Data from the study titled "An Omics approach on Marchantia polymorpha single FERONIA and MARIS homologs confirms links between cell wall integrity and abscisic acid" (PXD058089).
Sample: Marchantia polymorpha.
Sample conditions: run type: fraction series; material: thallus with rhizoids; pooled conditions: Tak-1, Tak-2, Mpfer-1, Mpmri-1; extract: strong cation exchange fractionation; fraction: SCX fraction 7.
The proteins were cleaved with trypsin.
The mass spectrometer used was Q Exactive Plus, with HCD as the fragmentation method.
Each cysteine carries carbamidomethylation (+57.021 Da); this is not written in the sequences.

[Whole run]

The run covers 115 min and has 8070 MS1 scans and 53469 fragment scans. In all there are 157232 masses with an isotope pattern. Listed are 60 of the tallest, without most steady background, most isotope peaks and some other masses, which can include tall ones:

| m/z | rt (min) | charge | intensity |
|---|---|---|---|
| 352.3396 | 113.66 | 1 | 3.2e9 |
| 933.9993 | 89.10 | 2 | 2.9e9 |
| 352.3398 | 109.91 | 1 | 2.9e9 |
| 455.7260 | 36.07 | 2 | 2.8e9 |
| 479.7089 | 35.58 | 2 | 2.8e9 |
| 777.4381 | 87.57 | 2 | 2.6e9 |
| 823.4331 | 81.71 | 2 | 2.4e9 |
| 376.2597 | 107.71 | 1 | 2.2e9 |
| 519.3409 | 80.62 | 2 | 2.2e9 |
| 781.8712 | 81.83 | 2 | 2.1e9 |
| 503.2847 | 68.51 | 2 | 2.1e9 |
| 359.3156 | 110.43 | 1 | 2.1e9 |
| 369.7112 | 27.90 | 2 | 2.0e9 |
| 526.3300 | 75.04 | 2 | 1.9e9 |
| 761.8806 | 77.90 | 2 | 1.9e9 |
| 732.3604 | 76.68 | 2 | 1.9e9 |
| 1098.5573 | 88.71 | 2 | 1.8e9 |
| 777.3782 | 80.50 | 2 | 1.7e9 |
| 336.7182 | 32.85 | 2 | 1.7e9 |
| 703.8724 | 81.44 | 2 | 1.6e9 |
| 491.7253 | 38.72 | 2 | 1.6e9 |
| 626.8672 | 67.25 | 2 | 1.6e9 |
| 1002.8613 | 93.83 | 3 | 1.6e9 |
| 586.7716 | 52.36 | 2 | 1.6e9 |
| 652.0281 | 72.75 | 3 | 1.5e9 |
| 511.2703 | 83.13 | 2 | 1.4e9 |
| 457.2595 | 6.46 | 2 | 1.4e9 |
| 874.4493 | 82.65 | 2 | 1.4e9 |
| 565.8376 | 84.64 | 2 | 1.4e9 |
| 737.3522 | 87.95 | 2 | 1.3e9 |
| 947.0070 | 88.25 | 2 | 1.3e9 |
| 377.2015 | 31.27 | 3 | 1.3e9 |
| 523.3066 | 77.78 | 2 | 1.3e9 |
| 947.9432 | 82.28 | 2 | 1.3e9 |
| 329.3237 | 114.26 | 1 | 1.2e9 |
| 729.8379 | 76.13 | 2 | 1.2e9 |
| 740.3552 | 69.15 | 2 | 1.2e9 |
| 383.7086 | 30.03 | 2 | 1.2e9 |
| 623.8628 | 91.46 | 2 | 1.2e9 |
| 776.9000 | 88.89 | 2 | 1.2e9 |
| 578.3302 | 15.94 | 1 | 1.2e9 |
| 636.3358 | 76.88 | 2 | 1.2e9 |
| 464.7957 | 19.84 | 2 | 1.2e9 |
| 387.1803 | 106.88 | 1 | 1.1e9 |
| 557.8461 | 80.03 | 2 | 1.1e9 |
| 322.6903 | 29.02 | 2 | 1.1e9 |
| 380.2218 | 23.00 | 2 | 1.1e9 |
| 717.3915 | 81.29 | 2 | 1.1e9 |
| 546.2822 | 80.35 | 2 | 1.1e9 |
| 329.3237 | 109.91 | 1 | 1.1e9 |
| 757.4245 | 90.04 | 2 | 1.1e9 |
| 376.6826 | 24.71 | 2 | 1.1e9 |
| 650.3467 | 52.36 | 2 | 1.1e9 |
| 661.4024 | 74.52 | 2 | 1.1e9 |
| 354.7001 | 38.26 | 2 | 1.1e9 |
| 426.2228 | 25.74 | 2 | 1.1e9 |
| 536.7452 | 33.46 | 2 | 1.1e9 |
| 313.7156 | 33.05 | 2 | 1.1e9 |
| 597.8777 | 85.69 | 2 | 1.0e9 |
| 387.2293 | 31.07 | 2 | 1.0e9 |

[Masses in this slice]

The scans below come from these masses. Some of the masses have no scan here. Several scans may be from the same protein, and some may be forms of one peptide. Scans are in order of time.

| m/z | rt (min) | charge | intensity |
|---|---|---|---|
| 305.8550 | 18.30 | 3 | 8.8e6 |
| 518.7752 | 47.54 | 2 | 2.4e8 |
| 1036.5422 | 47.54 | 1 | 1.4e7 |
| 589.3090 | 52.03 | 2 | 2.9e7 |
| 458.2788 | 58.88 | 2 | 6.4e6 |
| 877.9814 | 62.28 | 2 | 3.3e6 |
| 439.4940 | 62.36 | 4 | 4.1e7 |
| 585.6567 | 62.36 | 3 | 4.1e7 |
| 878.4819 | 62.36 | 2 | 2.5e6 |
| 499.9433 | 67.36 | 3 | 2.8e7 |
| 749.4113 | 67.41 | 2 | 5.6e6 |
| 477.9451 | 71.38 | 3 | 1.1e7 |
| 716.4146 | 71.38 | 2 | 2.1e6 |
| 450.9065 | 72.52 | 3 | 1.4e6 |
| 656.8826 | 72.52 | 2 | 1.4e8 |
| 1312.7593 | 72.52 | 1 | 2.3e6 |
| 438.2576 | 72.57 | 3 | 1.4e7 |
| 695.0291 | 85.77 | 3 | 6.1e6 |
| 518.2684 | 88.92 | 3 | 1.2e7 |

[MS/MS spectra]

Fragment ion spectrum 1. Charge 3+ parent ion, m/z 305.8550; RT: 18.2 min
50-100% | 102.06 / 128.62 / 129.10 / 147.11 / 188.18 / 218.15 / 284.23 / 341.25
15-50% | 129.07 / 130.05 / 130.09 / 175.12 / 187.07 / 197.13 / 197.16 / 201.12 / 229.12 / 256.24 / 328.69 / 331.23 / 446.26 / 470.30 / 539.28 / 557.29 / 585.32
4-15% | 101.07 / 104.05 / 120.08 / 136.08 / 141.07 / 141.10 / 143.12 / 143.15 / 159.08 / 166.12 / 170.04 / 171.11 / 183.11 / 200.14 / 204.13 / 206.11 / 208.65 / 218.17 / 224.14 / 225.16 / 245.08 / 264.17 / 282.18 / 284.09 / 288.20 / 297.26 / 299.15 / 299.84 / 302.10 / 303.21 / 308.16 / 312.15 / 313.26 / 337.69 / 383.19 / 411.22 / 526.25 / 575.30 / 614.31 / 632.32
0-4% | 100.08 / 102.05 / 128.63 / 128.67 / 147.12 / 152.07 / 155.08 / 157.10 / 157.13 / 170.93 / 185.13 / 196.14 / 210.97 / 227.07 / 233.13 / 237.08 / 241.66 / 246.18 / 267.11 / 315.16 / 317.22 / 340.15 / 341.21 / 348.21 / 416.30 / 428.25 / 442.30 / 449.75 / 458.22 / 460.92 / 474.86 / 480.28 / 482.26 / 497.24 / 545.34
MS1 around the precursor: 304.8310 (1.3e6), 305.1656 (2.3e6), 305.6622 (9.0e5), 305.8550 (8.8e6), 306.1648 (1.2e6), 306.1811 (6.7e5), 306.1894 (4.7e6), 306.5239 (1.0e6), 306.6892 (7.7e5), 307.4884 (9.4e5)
Best candidate: GTVIVDALK - about even, 50% or GTVIVDLAK - about even, 45%
From: UTP--glucose-1-phosphate uridylyltransferase (AXG93_267s1180, A0A176VMI2), if the peptide is right
Annotation (top candidate): 129.10 is y1-H2O, 130.09 is y1-NH3, 141.07 is b2-H2O, 147.11 is y1, 159.08 is b2, 166.12 is y3++, 331.23 is y3, 428.25 is y4-H2O, 442.30 is a5, 446.26 is y4, 470.30 is b5, 585.32 is b6

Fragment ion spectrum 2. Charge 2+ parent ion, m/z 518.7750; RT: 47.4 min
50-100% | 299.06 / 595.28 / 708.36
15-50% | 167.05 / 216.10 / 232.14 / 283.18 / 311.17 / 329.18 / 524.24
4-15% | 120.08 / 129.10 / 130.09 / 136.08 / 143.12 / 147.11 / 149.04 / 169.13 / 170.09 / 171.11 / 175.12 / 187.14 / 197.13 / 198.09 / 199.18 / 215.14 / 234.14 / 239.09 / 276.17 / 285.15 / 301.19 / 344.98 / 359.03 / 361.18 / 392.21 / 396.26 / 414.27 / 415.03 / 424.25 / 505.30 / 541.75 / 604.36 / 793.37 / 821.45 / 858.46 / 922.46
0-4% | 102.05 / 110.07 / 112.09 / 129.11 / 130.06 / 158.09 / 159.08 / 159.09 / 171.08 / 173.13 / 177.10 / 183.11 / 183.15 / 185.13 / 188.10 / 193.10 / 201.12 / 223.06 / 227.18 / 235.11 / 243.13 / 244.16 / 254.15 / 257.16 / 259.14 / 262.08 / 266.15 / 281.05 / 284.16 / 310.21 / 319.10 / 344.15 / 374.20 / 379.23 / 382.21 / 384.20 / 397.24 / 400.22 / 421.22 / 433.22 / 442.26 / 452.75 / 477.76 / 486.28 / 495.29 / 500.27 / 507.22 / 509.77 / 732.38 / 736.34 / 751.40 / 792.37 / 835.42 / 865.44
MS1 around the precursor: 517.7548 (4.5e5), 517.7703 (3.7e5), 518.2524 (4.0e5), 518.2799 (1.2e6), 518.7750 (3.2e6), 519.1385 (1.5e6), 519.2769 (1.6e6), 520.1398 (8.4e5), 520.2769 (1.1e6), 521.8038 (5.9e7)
Best candidate: GGTLIAYEGR - almost certain, 99%
From: UTP--glucose-1-phosphate uridylyltransferase (AXG93_267s1180, A0A176VMI2)
Annotation: 102.05 is E immonium, 112.09 is R-NH3 immonium, 136.08 is Y immonium, 158.09 is y1-NH3, 159.08 is GT internal, 175.12 is y1, 185.13 is IA internal, 187.14 is TL-CO internal, 188.10 is a3, 197.13 is TL-H2O internal, 198.09 is b3-H2O, 199.18 is LI-CO internal, 215.14 is TL internal, 216.10 is b3, 227.18 is LI internal, 232.14 is y2, 235.11 is AY internal, 301.19 is a4, 311.17 is b4-H2O, 329.18 is b4, 344.15 is y3-NH3, 361.18 is y3, 414.27 is a5, 424.25 is b5-H2O, 442.26 is b5, 452.75 is y8-H2O++, 495.29 is b6-H2O, 507.22 is y4-NH3, 509.77 is parent-H2O++, 524.24 is y4, 595.28 is y5, 708.36 is y6, 821.45 is y7

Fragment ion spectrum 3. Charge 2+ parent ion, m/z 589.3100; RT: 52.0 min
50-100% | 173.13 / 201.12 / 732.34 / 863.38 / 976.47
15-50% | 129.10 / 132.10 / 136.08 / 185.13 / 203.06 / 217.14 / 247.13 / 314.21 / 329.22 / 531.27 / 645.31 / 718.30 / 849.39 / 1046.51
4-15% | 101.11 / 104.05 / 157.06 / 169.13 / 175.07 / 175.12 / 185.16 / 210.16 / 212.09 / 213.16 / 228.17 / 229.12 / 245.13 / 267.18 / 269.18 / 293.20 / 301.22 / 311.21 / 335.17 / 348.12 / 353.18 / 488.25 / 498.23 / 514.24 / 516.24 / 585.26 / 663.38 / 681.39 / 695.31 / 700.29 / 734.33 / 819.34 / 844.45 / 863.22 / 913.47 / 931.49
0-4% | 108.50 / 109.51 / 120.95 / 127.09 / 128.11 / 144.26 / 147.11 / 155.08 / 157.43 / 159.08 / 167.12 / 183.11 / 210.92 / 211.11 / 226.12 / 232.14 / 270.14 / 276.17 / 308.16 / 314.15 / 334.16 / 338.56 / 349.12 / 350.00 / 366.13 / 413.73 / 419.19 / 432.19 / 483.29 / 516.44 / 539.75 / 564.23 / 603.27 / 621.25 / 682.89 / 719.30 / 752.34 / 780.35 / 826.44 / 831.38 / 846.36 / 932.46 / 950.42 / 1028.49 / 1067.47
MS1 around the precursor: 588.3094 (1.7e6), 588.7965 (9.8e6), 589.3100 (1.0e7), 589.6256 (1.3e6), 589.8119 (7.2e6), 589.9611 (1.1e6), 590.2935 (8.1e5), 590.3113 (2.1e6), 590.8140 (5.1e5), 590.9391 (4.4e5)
Best candidate: KVTPGPTYSDL - almost certain, 99%
From: UTP--glucose-1-phosphate uridylyltransferase (AXG93_267s1180, A0A176VMI2)
Annotation: 101.11 is a1, 132.10 is y1, 136.08 is Y immonium, 210.16 is b2-H2O, 228.17 is b2, 229.12 is y2-H2O, 247.13 is y2, 301.22 is a3, 311.21 is b3-H2O, 329.22 is b3, 334.16 is y3, 348.12 is YSD-H2O internal, 353.18 is TPGP internal, 366.13 is YSD internal, 413.73 is b8-H2O++, 419.19 is GPTY internal, 483.29 is b5, 516.24 is PGPTY internal, 564.23 is PTYSD internal, 603.27 is PGPTYS internal, 663.38 is b7-H2O, 681.39 is b7, 734.33 is y7-H2O, 752.34 is y7, 826.44 is b8-H2O, 831.38 is y8-H2O, 844.45 is b8, 849.39 is y8, 913.47 is b9-H2O, 931.49 is b9, 1046.51 is b10

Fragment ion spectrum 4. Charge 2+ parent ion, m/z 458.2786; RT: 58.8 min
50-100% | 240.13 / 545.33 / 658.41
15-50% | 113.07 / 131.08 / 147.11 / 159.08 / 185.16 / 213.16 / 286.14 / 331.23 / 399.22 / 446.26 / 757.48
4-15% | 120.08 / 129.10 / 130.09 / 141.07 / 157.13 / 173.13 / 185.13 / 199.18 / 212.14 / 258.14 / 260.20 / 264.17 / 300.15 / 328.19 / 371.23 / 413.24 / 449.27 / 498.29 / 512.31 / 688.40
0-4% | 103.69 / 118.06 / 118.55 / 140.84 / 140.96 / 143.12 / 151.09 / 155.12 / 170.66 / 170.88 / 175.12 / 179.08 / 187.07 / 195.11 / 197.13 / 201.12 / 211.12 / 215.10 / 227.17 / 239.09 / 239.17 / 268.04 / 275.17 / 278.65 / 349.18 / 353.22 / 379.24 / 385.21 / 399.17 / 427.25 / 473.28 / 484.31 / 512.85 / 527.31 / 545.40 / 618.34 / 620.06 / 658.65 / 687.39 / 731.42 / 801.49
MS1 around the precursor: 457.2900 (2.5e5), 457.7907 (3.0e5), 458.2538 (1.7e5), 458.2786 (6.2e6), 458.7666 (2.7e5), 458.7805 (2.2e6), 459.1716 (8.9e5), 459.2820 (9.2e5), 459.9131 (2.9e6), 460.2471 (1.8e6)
Best candidate: GTVIVDALK - almost certain, 99%
From: UTP--glucose-1-phosphate uridylyltransferase (AXG93_267s1180, A0A176VMI2)
Annotation: 129.10 is y1-H2O, 130.09 is y1-NH3, 131.08 is a2, 141.07 is b2-H2O, 147.11 is y1, 157.13 is AL-CO internal, 159.08 is b2, 173.13 is TV-CO internal, 185.13 is AL internal, 185.16 is VI-CO internal, 187.07 is DA internal, 201.12 is TV internal, 213.16 is VI internal, 215.10 is VD internal, 240.13 is b3-H2O, 258.14 is b3, 260.20 is y2, 286.14 is VDA internal, 300.15 is DAL internal, 328.19 is IVD internal, 331.23 is y3, 353.22 is b4-H2O, 371.23 is b4, 379.24 is y7++, 399.22 is IVDA internal, 427.25 is VIVD internal, 446.26 is y4, 449.27 is parent-H2O++, 527.31 is y5-H2O, 545.33 is y5, 658.41 is y6, 757.48 is y7

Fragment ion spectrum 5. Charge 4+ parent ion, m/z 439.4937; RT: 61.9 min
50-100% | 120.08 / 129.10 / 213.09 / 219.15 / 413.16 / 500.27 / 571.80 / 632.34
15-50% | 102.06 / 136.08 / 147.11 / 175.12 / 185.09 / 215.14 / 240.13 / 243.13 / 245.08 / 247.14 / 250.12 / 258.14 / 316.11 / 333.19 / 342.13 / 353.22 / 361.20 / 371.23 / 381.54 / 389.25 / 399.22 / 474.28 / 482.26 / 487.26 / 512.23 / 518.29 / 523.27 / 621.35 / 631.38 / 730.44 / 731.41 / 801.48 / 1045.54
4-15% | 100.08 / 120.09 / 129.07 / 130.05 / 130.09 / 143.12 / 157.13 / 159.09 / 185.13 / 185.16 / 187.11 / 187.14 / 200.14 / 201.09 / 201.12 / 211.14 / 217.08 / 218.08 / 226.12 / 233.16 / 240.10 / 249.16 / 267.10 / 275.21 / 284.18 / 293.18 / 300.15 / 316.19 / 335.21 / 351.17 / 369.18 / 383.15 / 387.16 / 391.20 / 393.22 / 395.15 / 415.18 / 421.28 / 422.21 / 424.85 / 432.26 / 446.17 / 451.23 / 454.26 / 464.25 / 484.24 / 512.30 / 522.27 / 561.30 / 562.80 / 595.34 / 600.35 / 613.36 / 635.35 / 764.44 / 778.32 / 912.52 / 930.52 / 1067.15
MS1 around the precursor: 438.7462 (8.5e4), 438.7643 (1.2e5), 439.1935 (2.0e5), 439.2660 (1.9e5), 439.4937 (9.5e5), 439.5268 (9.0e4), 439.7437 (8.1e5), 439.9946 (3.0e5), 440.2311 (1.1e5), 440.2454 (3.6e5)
Best candidate: EKLEIPDEAVIENKK - almost certain, 99%
From: UTP--glucose-1-phosphate uridylyltransferase (AXG93_267s1180, A0A176VMI2)
Annotation: 102.06 is a1, 129.10 is y1-H2O, 130.09 is y1-NH3, 147.11 is y1, 240.13 is b2-H2O, 258.14 is b2, 275.21 is y2, 300.15 is EAV internal, 316.11 is DEA internal, 316.19 is y5++, 342.13 is PDE internal, 353.22 is b3-H2O, 371.23 is b3, 381.54 is y10+++, 389.25 is y3, 413.16 is PDEA internal, 415.18 is DEAV internal, 482.26 is b4-H2O, 500.27 is b4, 512.23 is PDEAV internal, 518.29 is y4, 523.27 is y9++, 562.80 is b10++, 571.80 is y10++, 595.34 is b5-H2O, 613.36 is b5, 631.38 is y5, 730.44 is y6, 801.48 is y7, 912.52 is y8-H2O, 930.52 is y8, 1045.54 is y9

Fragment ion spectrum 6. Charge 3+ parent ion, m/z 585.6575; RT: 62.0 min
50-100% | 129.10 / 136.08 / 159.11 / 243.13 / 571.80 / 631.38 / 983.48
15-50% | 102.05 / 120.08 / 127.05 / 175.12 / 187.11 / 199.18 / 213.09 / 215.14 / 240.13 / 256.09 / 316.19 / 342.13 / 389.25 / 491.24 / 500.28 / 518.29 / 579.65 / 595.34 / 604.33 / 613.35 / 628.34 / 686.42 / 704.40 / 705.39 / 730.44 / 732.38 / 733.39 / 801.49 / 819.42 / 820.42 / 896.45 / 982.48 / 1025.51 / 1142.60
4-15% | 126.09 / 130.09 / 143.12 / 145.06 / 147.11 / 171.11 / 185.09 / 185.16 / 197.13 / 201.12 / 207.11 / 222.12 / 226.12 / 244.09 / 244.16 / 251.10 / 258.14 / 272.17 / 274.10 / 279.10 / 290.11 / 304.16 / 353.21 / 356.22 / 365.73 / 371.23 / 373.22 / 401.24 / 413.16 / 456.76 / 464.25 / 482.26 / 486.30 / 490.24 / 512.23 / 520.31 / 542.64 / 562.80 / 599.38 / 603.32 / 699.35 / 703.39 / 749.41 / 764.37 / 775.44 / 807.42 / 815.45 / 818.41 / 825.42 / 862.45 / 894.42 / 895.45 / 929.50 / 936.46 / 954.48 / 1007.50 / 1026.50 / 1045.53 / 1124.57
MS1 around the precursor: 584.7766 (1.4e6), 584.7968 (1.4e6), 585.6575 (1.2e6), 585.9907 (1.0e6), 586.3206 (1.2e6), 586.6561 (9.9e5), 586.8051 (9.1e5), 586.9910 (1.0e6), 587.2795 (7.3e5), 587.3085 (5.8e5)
The same neutral mass as scan 5, at another charge and at about the same time. Recurring here: that scan's y3, y4, y5, y5++, y6, y7, y9 and y10++.
Best candidate: EKLEIPDEAVIENKK - almost certain, 99%
From: UTP--glucose-1-phosphate uridylyltransferase (AXG93_267s1180, A0A176VMI2)
Annotation: 102.05 is a1, 129.10 is y1-H2O, 130.09 is y1-NH3, 147.11 is y1, 240.13 is b2-H2O, 258.14 is b2, 316.19 is y5++, 342.13 is PDE internal, 353.21 is b3-H2O, 356.22 is LEI internal, 365.73 is y6++, 371.23 is b3, 389.25 is y3, 401.24 is y7++, 413.16 is PDEA internal, 456.76 is y8-H2O++, 482.26 is b4-H2O, 500.28 is y4-H2O, 512.23 is PDEAV internal, 518.29 is y4, 542.64 is y14+++, 562.80 is b10++, 571.80 is y10++, 579.65 is parent-H2O+++, 595.34 is b5-H2O, 613.35 is b5, 628.34 is y11++, 631.38 is y5, 730.44 is y6, 749.41 is y13++, 801.49 is y7, 807.42 is b7-H2O, 825.42 is b7, 936.46 is b8-H2O, 954.48 is b8, 1007.50 is b9-H2O, 1025.51 is b9, 1045.53 is y9, 1124.57 is b10, 1142.60 is y10

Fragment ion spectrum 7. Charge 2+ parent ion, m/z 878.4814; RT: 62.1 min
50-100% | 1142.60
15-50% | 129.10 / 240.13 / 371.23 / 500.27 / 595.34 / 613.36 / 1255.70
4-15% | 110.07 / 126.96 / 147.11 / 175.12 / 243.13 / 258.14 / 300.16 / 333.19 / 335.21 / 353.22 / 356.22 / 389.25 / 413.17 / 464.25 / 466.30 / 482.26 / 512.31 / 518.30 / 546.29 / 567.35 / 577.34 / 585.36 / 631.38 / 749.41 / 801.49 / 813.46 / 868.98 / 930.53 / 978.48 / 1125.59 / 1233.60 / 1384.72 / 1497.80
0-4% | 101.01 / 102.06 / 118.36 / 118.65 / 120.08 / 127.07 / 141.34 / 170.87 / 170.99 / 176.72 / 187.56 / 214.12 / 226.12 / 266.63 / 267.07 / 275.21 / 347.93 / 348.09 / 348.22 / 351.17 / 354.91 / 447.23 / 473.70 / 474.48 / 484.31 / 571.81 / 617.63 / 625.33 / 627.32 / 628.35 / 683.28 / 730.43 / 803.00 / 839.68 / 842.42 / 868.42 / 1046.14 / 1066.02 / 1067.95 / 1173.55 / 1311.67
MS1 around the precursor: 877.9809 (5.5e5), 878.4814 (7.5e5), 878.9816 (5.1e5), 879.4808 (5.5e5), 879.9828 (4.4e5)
Best candidate: EKLEIPDEAVIENKK with an M+1 precursor - almost certain, 99%
From: UTP--glucose-1-phosphate uridylyltransferase (AXG93_267s1180, A0A176VMI2)
Annotation: 102.06 is a1, 129.10 is y1-H2O, 147.11 is y1, 240.13 is b2-H2O, 243.13 is LE internal, 258.14 is b2, 275.21 is y2, 300.16 is EAV internal, 353.22 is b3-H2O, 356.22 is LEI internal, 371.23 is b3, 389.25 is y3, 413.17 is PDEA internal, 482.26 is b4-H2O, 484.31 is KLEI internal, 500.27 is b4, 518.30 is y4, 571.81 is y10++, 585.36 is a5, 595.34 is b5-H2O, 613.36 is b5, 628.35 is y11++, 631.38 is y5, 730.43 is y6, 749.41 is y13++, 801.49 is y7, 813.46 is y14++, 868.98 is parent-H2O++, 930.53 is y8, 1125.59 is y10-NH3, 1142.60 is y10, 1255.70 is y11, 1384.72 is y12, 1497.80 is y13

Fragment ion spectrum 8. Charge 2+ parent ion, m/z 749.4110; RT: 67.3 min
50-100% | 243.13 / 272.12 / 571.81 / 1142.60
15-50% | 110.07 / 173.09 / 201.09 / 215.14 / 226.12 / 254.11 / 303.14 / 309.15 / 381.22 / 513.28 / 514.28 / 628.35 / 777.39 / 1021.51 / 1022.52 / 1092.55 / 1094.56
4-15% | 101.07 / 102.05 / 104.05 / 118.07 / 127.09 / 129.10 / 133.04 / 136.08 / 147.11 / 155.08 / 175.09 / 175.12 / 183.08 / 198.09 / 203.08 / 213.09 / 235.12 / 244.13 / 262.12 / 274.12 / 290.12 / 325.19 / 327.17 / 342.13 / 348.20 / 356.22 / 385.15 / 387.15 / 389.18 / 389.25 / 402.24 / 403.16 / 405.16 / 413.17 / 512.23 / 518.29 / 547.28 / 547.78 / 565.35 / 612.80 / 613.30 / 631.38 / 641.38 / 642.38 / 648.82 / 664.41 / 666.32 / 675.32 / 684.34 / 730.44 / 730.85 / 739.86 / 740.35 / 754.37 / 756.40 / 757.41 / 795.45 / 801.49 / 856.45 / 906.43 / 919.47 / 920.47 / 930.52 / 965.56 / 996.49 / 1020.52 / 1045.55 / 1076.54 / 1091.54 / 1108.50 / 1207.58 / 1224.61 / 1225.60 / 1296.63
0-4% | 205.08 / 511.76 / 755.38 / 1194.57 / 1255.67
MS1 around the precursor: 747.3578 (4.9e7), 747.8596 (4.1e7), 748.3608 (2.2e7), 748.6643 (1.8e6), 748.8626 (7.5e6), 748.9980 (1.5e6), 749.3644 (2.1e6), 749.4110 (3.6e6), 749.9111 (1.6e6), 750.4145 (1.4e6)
Compared with scan 5, this peptide measures about 257.14 Da lighter. Recurring here: scan 5's y3, y4, y5, y6, y7, y8, y9 and y10++. Shifted by that mass: scan 5's b4 to 243.13 (b2 here), b5 to 356.22 (b3 here).
Best candidate: LEIPDEAVIENKK - almost certain, 99%
From: UTP--glucose-1-phosphate uridylyltransferase (AXG93_267s1180, A0A176VMI2)
Annotation: 102.05 is E immonium, 129.10 is y1-H2O, 147.11 is y1, 215.14 is a2, 243.13 is b2, 342.13 is PDE internal, 356.22 is b3, 389.25 is y3, 413.17 is PDEA internal, 512.23 is PDEAV internal, 518.29 is y4, 571.81 is y10++, 628.35 is y11++, 631.38 is y5, 730.44 is y6, 801.49 is y7, 930.52 is y8, 1045.55 is y9, 1142.60 is y10

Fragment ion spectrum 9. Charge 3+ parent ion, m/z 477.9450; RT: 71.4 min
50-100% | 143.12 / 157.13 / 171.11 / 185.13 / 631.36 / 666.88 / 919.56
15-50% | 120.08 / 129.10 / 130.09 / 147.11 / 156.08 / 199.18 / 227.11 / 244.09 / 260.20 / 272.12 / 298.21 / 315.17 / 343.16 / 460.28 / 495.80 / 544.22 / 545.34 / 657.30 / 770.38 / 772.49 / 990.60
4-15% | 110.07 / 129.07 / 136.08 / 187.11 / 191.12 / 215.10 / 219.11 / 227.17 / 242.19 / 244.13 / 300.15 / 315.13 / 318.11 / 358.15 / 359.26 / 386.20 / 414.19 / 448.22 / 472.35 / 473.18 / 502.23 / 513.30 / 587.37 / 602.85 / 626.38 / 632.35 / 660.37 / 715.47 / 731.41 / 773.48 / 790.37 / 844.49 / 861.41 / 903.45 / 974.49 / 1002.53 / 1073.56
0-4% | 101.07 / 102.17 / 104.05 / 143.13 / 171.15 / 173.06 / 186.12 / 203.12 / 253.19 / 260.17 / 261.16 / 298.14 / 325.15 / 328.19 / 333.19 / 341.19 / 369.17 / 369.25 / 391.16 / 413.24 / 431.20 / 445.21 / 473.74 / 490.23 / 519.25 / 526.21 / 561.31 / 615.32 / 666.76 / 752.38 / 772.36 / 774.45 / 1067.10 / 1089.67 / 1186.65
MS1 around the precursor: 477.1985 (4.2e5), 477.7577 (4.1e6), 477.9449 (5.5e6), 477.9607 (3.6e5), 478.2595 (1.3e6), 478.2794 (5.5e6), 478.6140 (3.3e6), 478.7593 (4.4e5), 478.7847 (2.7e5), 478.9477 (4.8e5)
Best candidate: VAGDVAFGKDIVLK - almost certain, 99%
From: UTP--glucose-1-phosphate uridylyltransferase (AXG93_267s1180, A0A176VMI2)
Annotation: 101.07 is AG-CO internal, 120.08 is F immonium, 129.07 is AG internal, 129.10 is y1-H2O, 130.09 is y1-NH3, 143.12 is a2, 147.11 is y1, 171.11 is b2, 173.06 is GD internal, 186.12 is GK internal, 187.11 is DV-CO internal, 191.12 is AF-CO internal, 215.10 is DV internal, 219.11 is AF internal, 242.19 is y2-H2O, 244.09 is AGD internal, 244.13 is KD internal, 260.20 is y2, 272.12 is GDV internal, 315.17 is a4, 325.15 is b4-H2O, 328.19 is DIV internal, 333.19 is FGK internal, 343.16 is b4, 359.26 is y3, 448.22 is FGKD internal, 460.28 is y8++, 472.35 is y4, 495.80 is y9++, 545.34 is y10++, 587.37 is y5, 602.85 is y11++, 631.36 is y12++, 666.88 is y13++, 715.47 is y6, 772.49 is y7, 919.56 is y8, 990.60 is y9, 1073.56 is b11, 1089.67 is y10

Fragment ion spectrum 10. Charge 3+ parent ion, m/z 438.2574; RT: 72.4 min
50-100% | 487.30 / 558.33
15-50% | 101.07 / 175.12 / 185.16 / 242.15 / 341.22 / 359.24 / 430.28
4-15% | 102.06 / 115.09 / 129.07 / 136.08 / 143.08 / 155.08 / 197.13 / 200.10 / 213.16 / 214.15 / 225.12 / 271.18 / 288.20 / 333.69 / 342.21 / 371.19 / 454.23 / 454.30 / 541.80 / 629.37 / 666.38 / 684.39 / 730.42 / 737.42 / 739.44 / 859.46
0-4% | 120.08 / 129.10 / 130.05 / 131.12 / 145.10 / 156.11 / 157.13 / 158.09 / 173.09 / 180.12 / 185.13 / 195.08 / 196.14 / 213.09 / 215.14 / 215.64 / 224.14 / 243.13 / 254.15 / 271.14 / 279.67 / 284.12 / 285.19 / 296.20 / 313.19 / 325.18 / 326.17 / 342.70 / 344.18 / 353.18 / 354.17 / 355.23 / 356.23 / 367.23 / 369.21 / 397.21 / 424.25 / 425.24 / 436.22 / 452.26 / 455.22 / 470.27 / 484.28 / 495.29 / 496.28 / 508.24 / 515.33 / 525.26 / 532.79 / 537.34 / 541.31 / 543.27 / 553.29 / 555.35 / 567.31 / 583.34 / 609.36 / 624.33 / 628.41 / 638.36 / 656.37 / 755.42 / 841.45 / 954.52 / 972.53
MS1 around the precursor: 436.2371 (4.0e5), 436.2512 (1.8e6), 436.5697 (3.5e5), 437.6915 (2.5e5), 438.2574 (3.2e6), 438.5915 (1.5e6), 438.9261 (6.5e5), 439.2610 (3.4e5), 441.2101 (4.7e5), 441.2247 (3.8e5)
Best candidate: VLQLETAAGAAIR - almost certain, 99%
From: UTP--glucose-1-phosphate uridylyltransferase (AXG93_267s1180, A0A176VMI2)
Annotation: 101.07 is Q immonium, 102.06 is E immonium, 115.09 is AA-CO internal, 129.07 is AG internal, 143.08 is AA internal, 145.10 is TA-CO internal, 155.08 is TA-H2O internal, 157.13 is AI-CO internal, 158.09 is y1-NH3, 173.09 is TA internal, 175.12 is y1, 180.12 is y3++, 185.13 is AI internal, 185.16 is a2, 200.10 is AAG internal, 213.16 is b2, 214.15 is LQ-CO internal, 215.64 is y4++, 242.15 is LQ internal, 271.18 is y2-NH3, 279.67 is y6++, 288.20 is y2, 313.19 is GAAI internal, 326.17 is LET-H2O internal, 341.22 is b3, 342.21 is y3-NH3, 344.18 is LET internal, 353.18 is QLE-H2O internal, 355.23 is LQL internal, 359.24 is y3, 371.19 is QLE internal, 430.28 is y4, 454.30 is b4, 470.27 is y5-NH3, 484.28 is LQLE internal, 487.30 is y5, 541.31 is y6-NH3, 541.80 is y11-H2O++, 555.35 is a5, 558.33 is y6, 583.34 is b5, 629.37 is y7, 666.38 is b6-H2O, 684.39 is b6, 730.42 is y8, 737.42 is b7-H2O, 755.42 is b7, 841.45 is y9-H2O, 859.46 is y9, 954.52 is b10

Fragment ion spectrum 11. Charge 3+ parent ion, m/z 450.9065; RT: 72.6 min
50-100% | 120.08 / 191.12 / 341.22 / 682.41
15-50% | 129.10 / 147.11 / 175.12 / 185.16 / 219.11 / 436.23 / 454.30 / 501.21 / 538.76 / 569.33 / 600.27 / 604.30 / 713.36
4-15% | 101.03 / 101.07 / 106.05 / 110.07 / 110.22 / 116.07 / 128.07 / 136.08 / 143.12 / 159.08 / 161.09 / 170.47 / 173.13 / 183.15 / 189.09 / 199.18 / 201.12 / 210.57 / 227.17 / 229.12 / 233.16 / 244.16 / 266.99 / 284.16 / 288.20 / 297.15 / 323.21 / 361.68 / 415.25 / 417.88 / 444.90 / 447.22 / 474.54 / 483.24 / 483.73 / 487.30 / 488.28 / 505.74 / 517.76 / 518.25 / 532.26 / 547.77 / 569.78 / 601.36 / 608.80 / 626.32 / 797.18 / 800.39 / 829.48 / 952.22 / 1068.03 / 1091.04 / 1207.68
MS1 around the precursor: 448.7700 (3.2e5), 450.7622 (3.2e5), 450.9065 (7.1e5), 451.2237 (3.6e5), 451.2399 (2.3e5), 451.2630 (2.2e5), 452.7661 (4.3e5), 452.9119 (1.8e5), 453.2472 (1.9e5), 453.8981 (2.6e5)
Relative to scan 10, the neutral mass is about 37.95 Da heavier. Recurring here: scan 10's b3, b4, y1, y2 and y5.
Best candidate: VLQLETAAGAAIR with a calcium ion in place of two protons (+37.947 Da) (unlocalised) - highly likely, 90%
From: UTP--glucose-1-phosphate uridylyltransferase (AXG93_267s1180, A0A176VMI2)
Annotation: 101.07 is Q immonium, 175.12 is y1, 185.16 is a2, 288.20 is y2, 323.21 is b3-H2O, 341.22 is b3, 417.88 is y12+++, 444.90 is parent-H2O+++, 454.30 is b4, 487.30 is y5, 569.78 is y11++, 626.32 is y12++

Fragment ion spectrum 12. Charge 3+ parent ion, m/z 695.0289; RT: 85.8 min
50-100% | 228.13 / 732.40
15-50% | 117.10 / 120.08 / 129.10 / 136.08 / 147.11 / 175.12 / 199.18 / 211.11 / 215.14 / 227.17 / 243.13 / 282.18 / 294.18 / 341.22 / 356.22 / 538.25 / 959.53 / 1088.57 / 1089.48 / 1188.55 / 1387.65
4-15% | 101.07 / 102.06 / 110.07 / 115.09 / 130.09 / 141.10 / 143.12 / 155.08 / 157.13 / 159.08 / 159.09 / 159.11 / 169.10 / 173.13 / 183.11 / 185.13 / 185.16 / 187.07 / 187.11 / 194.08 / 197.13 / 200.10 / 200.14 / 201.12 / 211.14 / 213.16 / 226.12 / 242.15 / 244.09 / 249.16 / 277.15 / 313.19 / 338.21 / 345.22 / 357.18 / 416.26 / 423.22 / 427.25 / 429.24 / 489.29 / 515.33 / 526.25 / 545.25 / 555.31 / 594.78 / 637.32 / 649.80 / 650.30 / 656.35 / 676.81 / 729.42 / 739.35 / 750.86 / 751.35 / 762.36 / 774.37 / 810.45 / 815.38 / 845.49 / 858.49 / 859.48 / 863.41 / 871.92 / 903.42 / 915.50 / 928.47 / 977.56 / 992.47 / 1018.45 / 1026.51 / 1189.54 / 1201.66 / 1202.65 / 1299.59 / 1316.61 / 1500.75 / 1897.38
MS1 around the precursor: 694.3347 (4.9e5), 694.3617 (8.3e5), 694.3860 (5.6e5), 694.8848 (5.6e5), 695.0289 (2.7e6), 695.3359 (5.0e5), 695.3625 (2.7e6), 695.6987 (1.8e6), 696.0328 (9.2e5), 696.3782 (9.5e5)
Best candidate: VQLLEIAQVADEHVN[Deamidated]EFK - almost certain, 99%
From: UTP--glucose-1-phosphate uridylyltransferase (AXG93_267s1180, A0A176VMI2)
Annotation: 101.07 is Q immonium, 102.06 is E immonium, 110.07 is H immonium, 120.08 is F immonium, 129.10 is y1-H2O, 130.09 is y1-NH3, 147.11 is y1, 200.14 is a2, 211.11 is b2-NH3, 228.13 is b2, 277.15 is y2-NH3, 294.18 is y2, 313.19 is IAQ internal, 338.21 is LLE-H2O internal, 341.22 is b3, 356.22 is LLE internal, 423.22 is y3, 427.25 is LEIA internal, 538.25 is y4, 545.25 is y9++, 594.78 is y10++, 637.32 is y5, 649.80 is y11-H2O++, 650.30 is y11-NH3++, 750.86 is y13++, 774.37 is y6, 815.38 is y14++, 863.41 is y15-NH3++, 871.92 is y15++, 903.42 is y7, 928.47 is y16++, 977.56 is b9-NH3, 1018.45 is y8, 1089.48 is y9, 1188.55 is y10, 1299.59 is y11-NH3, 1316.61 is y11, 1387.65 is y12, 1500.75 is y13

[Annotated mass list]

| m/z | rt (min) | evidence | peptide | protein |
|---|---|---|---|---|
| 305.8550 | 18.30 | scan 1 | GTVIVDALK (only a guess) | UTP--glucose-1-phosphate uridylyltransferase (A0A176VMI2), if the peptide is right |
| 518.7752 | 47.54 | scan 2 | GGTLIAYEGR | UTP--glucose-1-phosphate uridylyltransferase (A0A176VMI2) |
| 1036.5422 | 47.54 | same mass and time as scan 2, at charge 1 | GGTLIAYEGR | UTP--glucose-1-phosphate uridylyltransferase (A0A176VMI2) |
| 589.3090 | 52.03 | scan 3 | KVTPGPTYSDL | UTP--glucose-1-phosphate uridylyltransferase (A0A176VMI2) |
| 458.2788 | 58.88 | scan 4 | GTVIVDALK | UTP--glucose-1-phosphate uridylyltransferase (A0A176VMI2) |
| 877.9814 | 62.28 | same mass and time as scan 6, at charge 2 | EKLEIPDEAVIENKK | UTP--glucose-1-phosphate uridylyltransferase (A0A176VMI2) |
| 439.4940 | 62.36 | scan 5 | EKLEIPDEAVIENKK | UTP--glucose-1-phosphate uridylyltransferase (A0A176VMI2) |
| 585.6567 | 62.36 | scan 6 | EKLEIPDEAVIENKK | UTP--glucose-1-phosphate uridylyltransferase (A0A176VMI2) |
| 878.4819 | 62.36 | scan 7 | EKLEIPDEAVIENKK with an M+1 precursor | UTP--glucose-1-phosphate uridylyltransferase (A0A176VMI2) |
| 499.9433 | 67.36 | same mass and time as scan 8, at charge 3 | LEIPDEAVIENKK | UTP--glucose-1-phosphate uridylyltransferase (A0A176VMI2) |
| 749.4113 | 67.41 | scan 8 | LEIPDEAVIENKK | UTP--glucose-1-phosphate uridylyltransferase (A0A176VMI2) |
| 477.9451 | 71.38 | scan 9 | VAGDVAFGKDIVLK | UTP--glucose-1-phosphate uridylyltransferase (A0A176VMI2) |
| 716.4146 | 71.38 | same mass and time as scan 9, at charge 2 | VAGDVAFGKDIVLK | UTP--glucose-1-phosphate uridylyltransferase (A0A176VMI2) |
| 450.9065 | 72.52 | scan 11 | VLQLETAAGAAIR and a calcium ion in place of two protons (+37.947 Da), position not fixed by the fragments | UTP--glucose-1-phosphate uridylyltransferase (A0A176VMI2) |
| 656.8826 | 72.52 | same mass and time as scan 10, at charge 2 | VLQLETAAGAAIR | UTP--glucose-1-phosphate uridylyltransferase (A0A176VMI2) |
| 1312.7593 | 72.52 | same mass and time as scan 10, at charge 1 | VLQLETAAGAAIR | UTP--glucose-1-phosphate uridylyltransferase (A0A176VMI2) |
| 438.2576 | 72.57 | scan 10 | VLQLETAAGAAIR | UTP--glucose-1-phosphate uridylyltransferase (A0A176VMI2) |
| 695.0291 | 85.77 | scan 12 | VQLLEIAQVADEHVN[Deamidated]EFK | UTP--glucose-1-phosphate uridylyltransferase (A0A176VMI2) |
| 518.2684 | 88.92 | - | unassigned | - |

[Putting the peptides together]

- Scans 2, 3, 4, 5, 6, 7, 8, 9, 10, 11 and 12: 8 peptides of UTP--glucose-1-phosphate uridylyltransferase (AXG93_267s1180, A0A176VMI2). These scans cover residues 262-289, 334-346 and 429-476 of its 476 residues. Scan 1 may belong here too.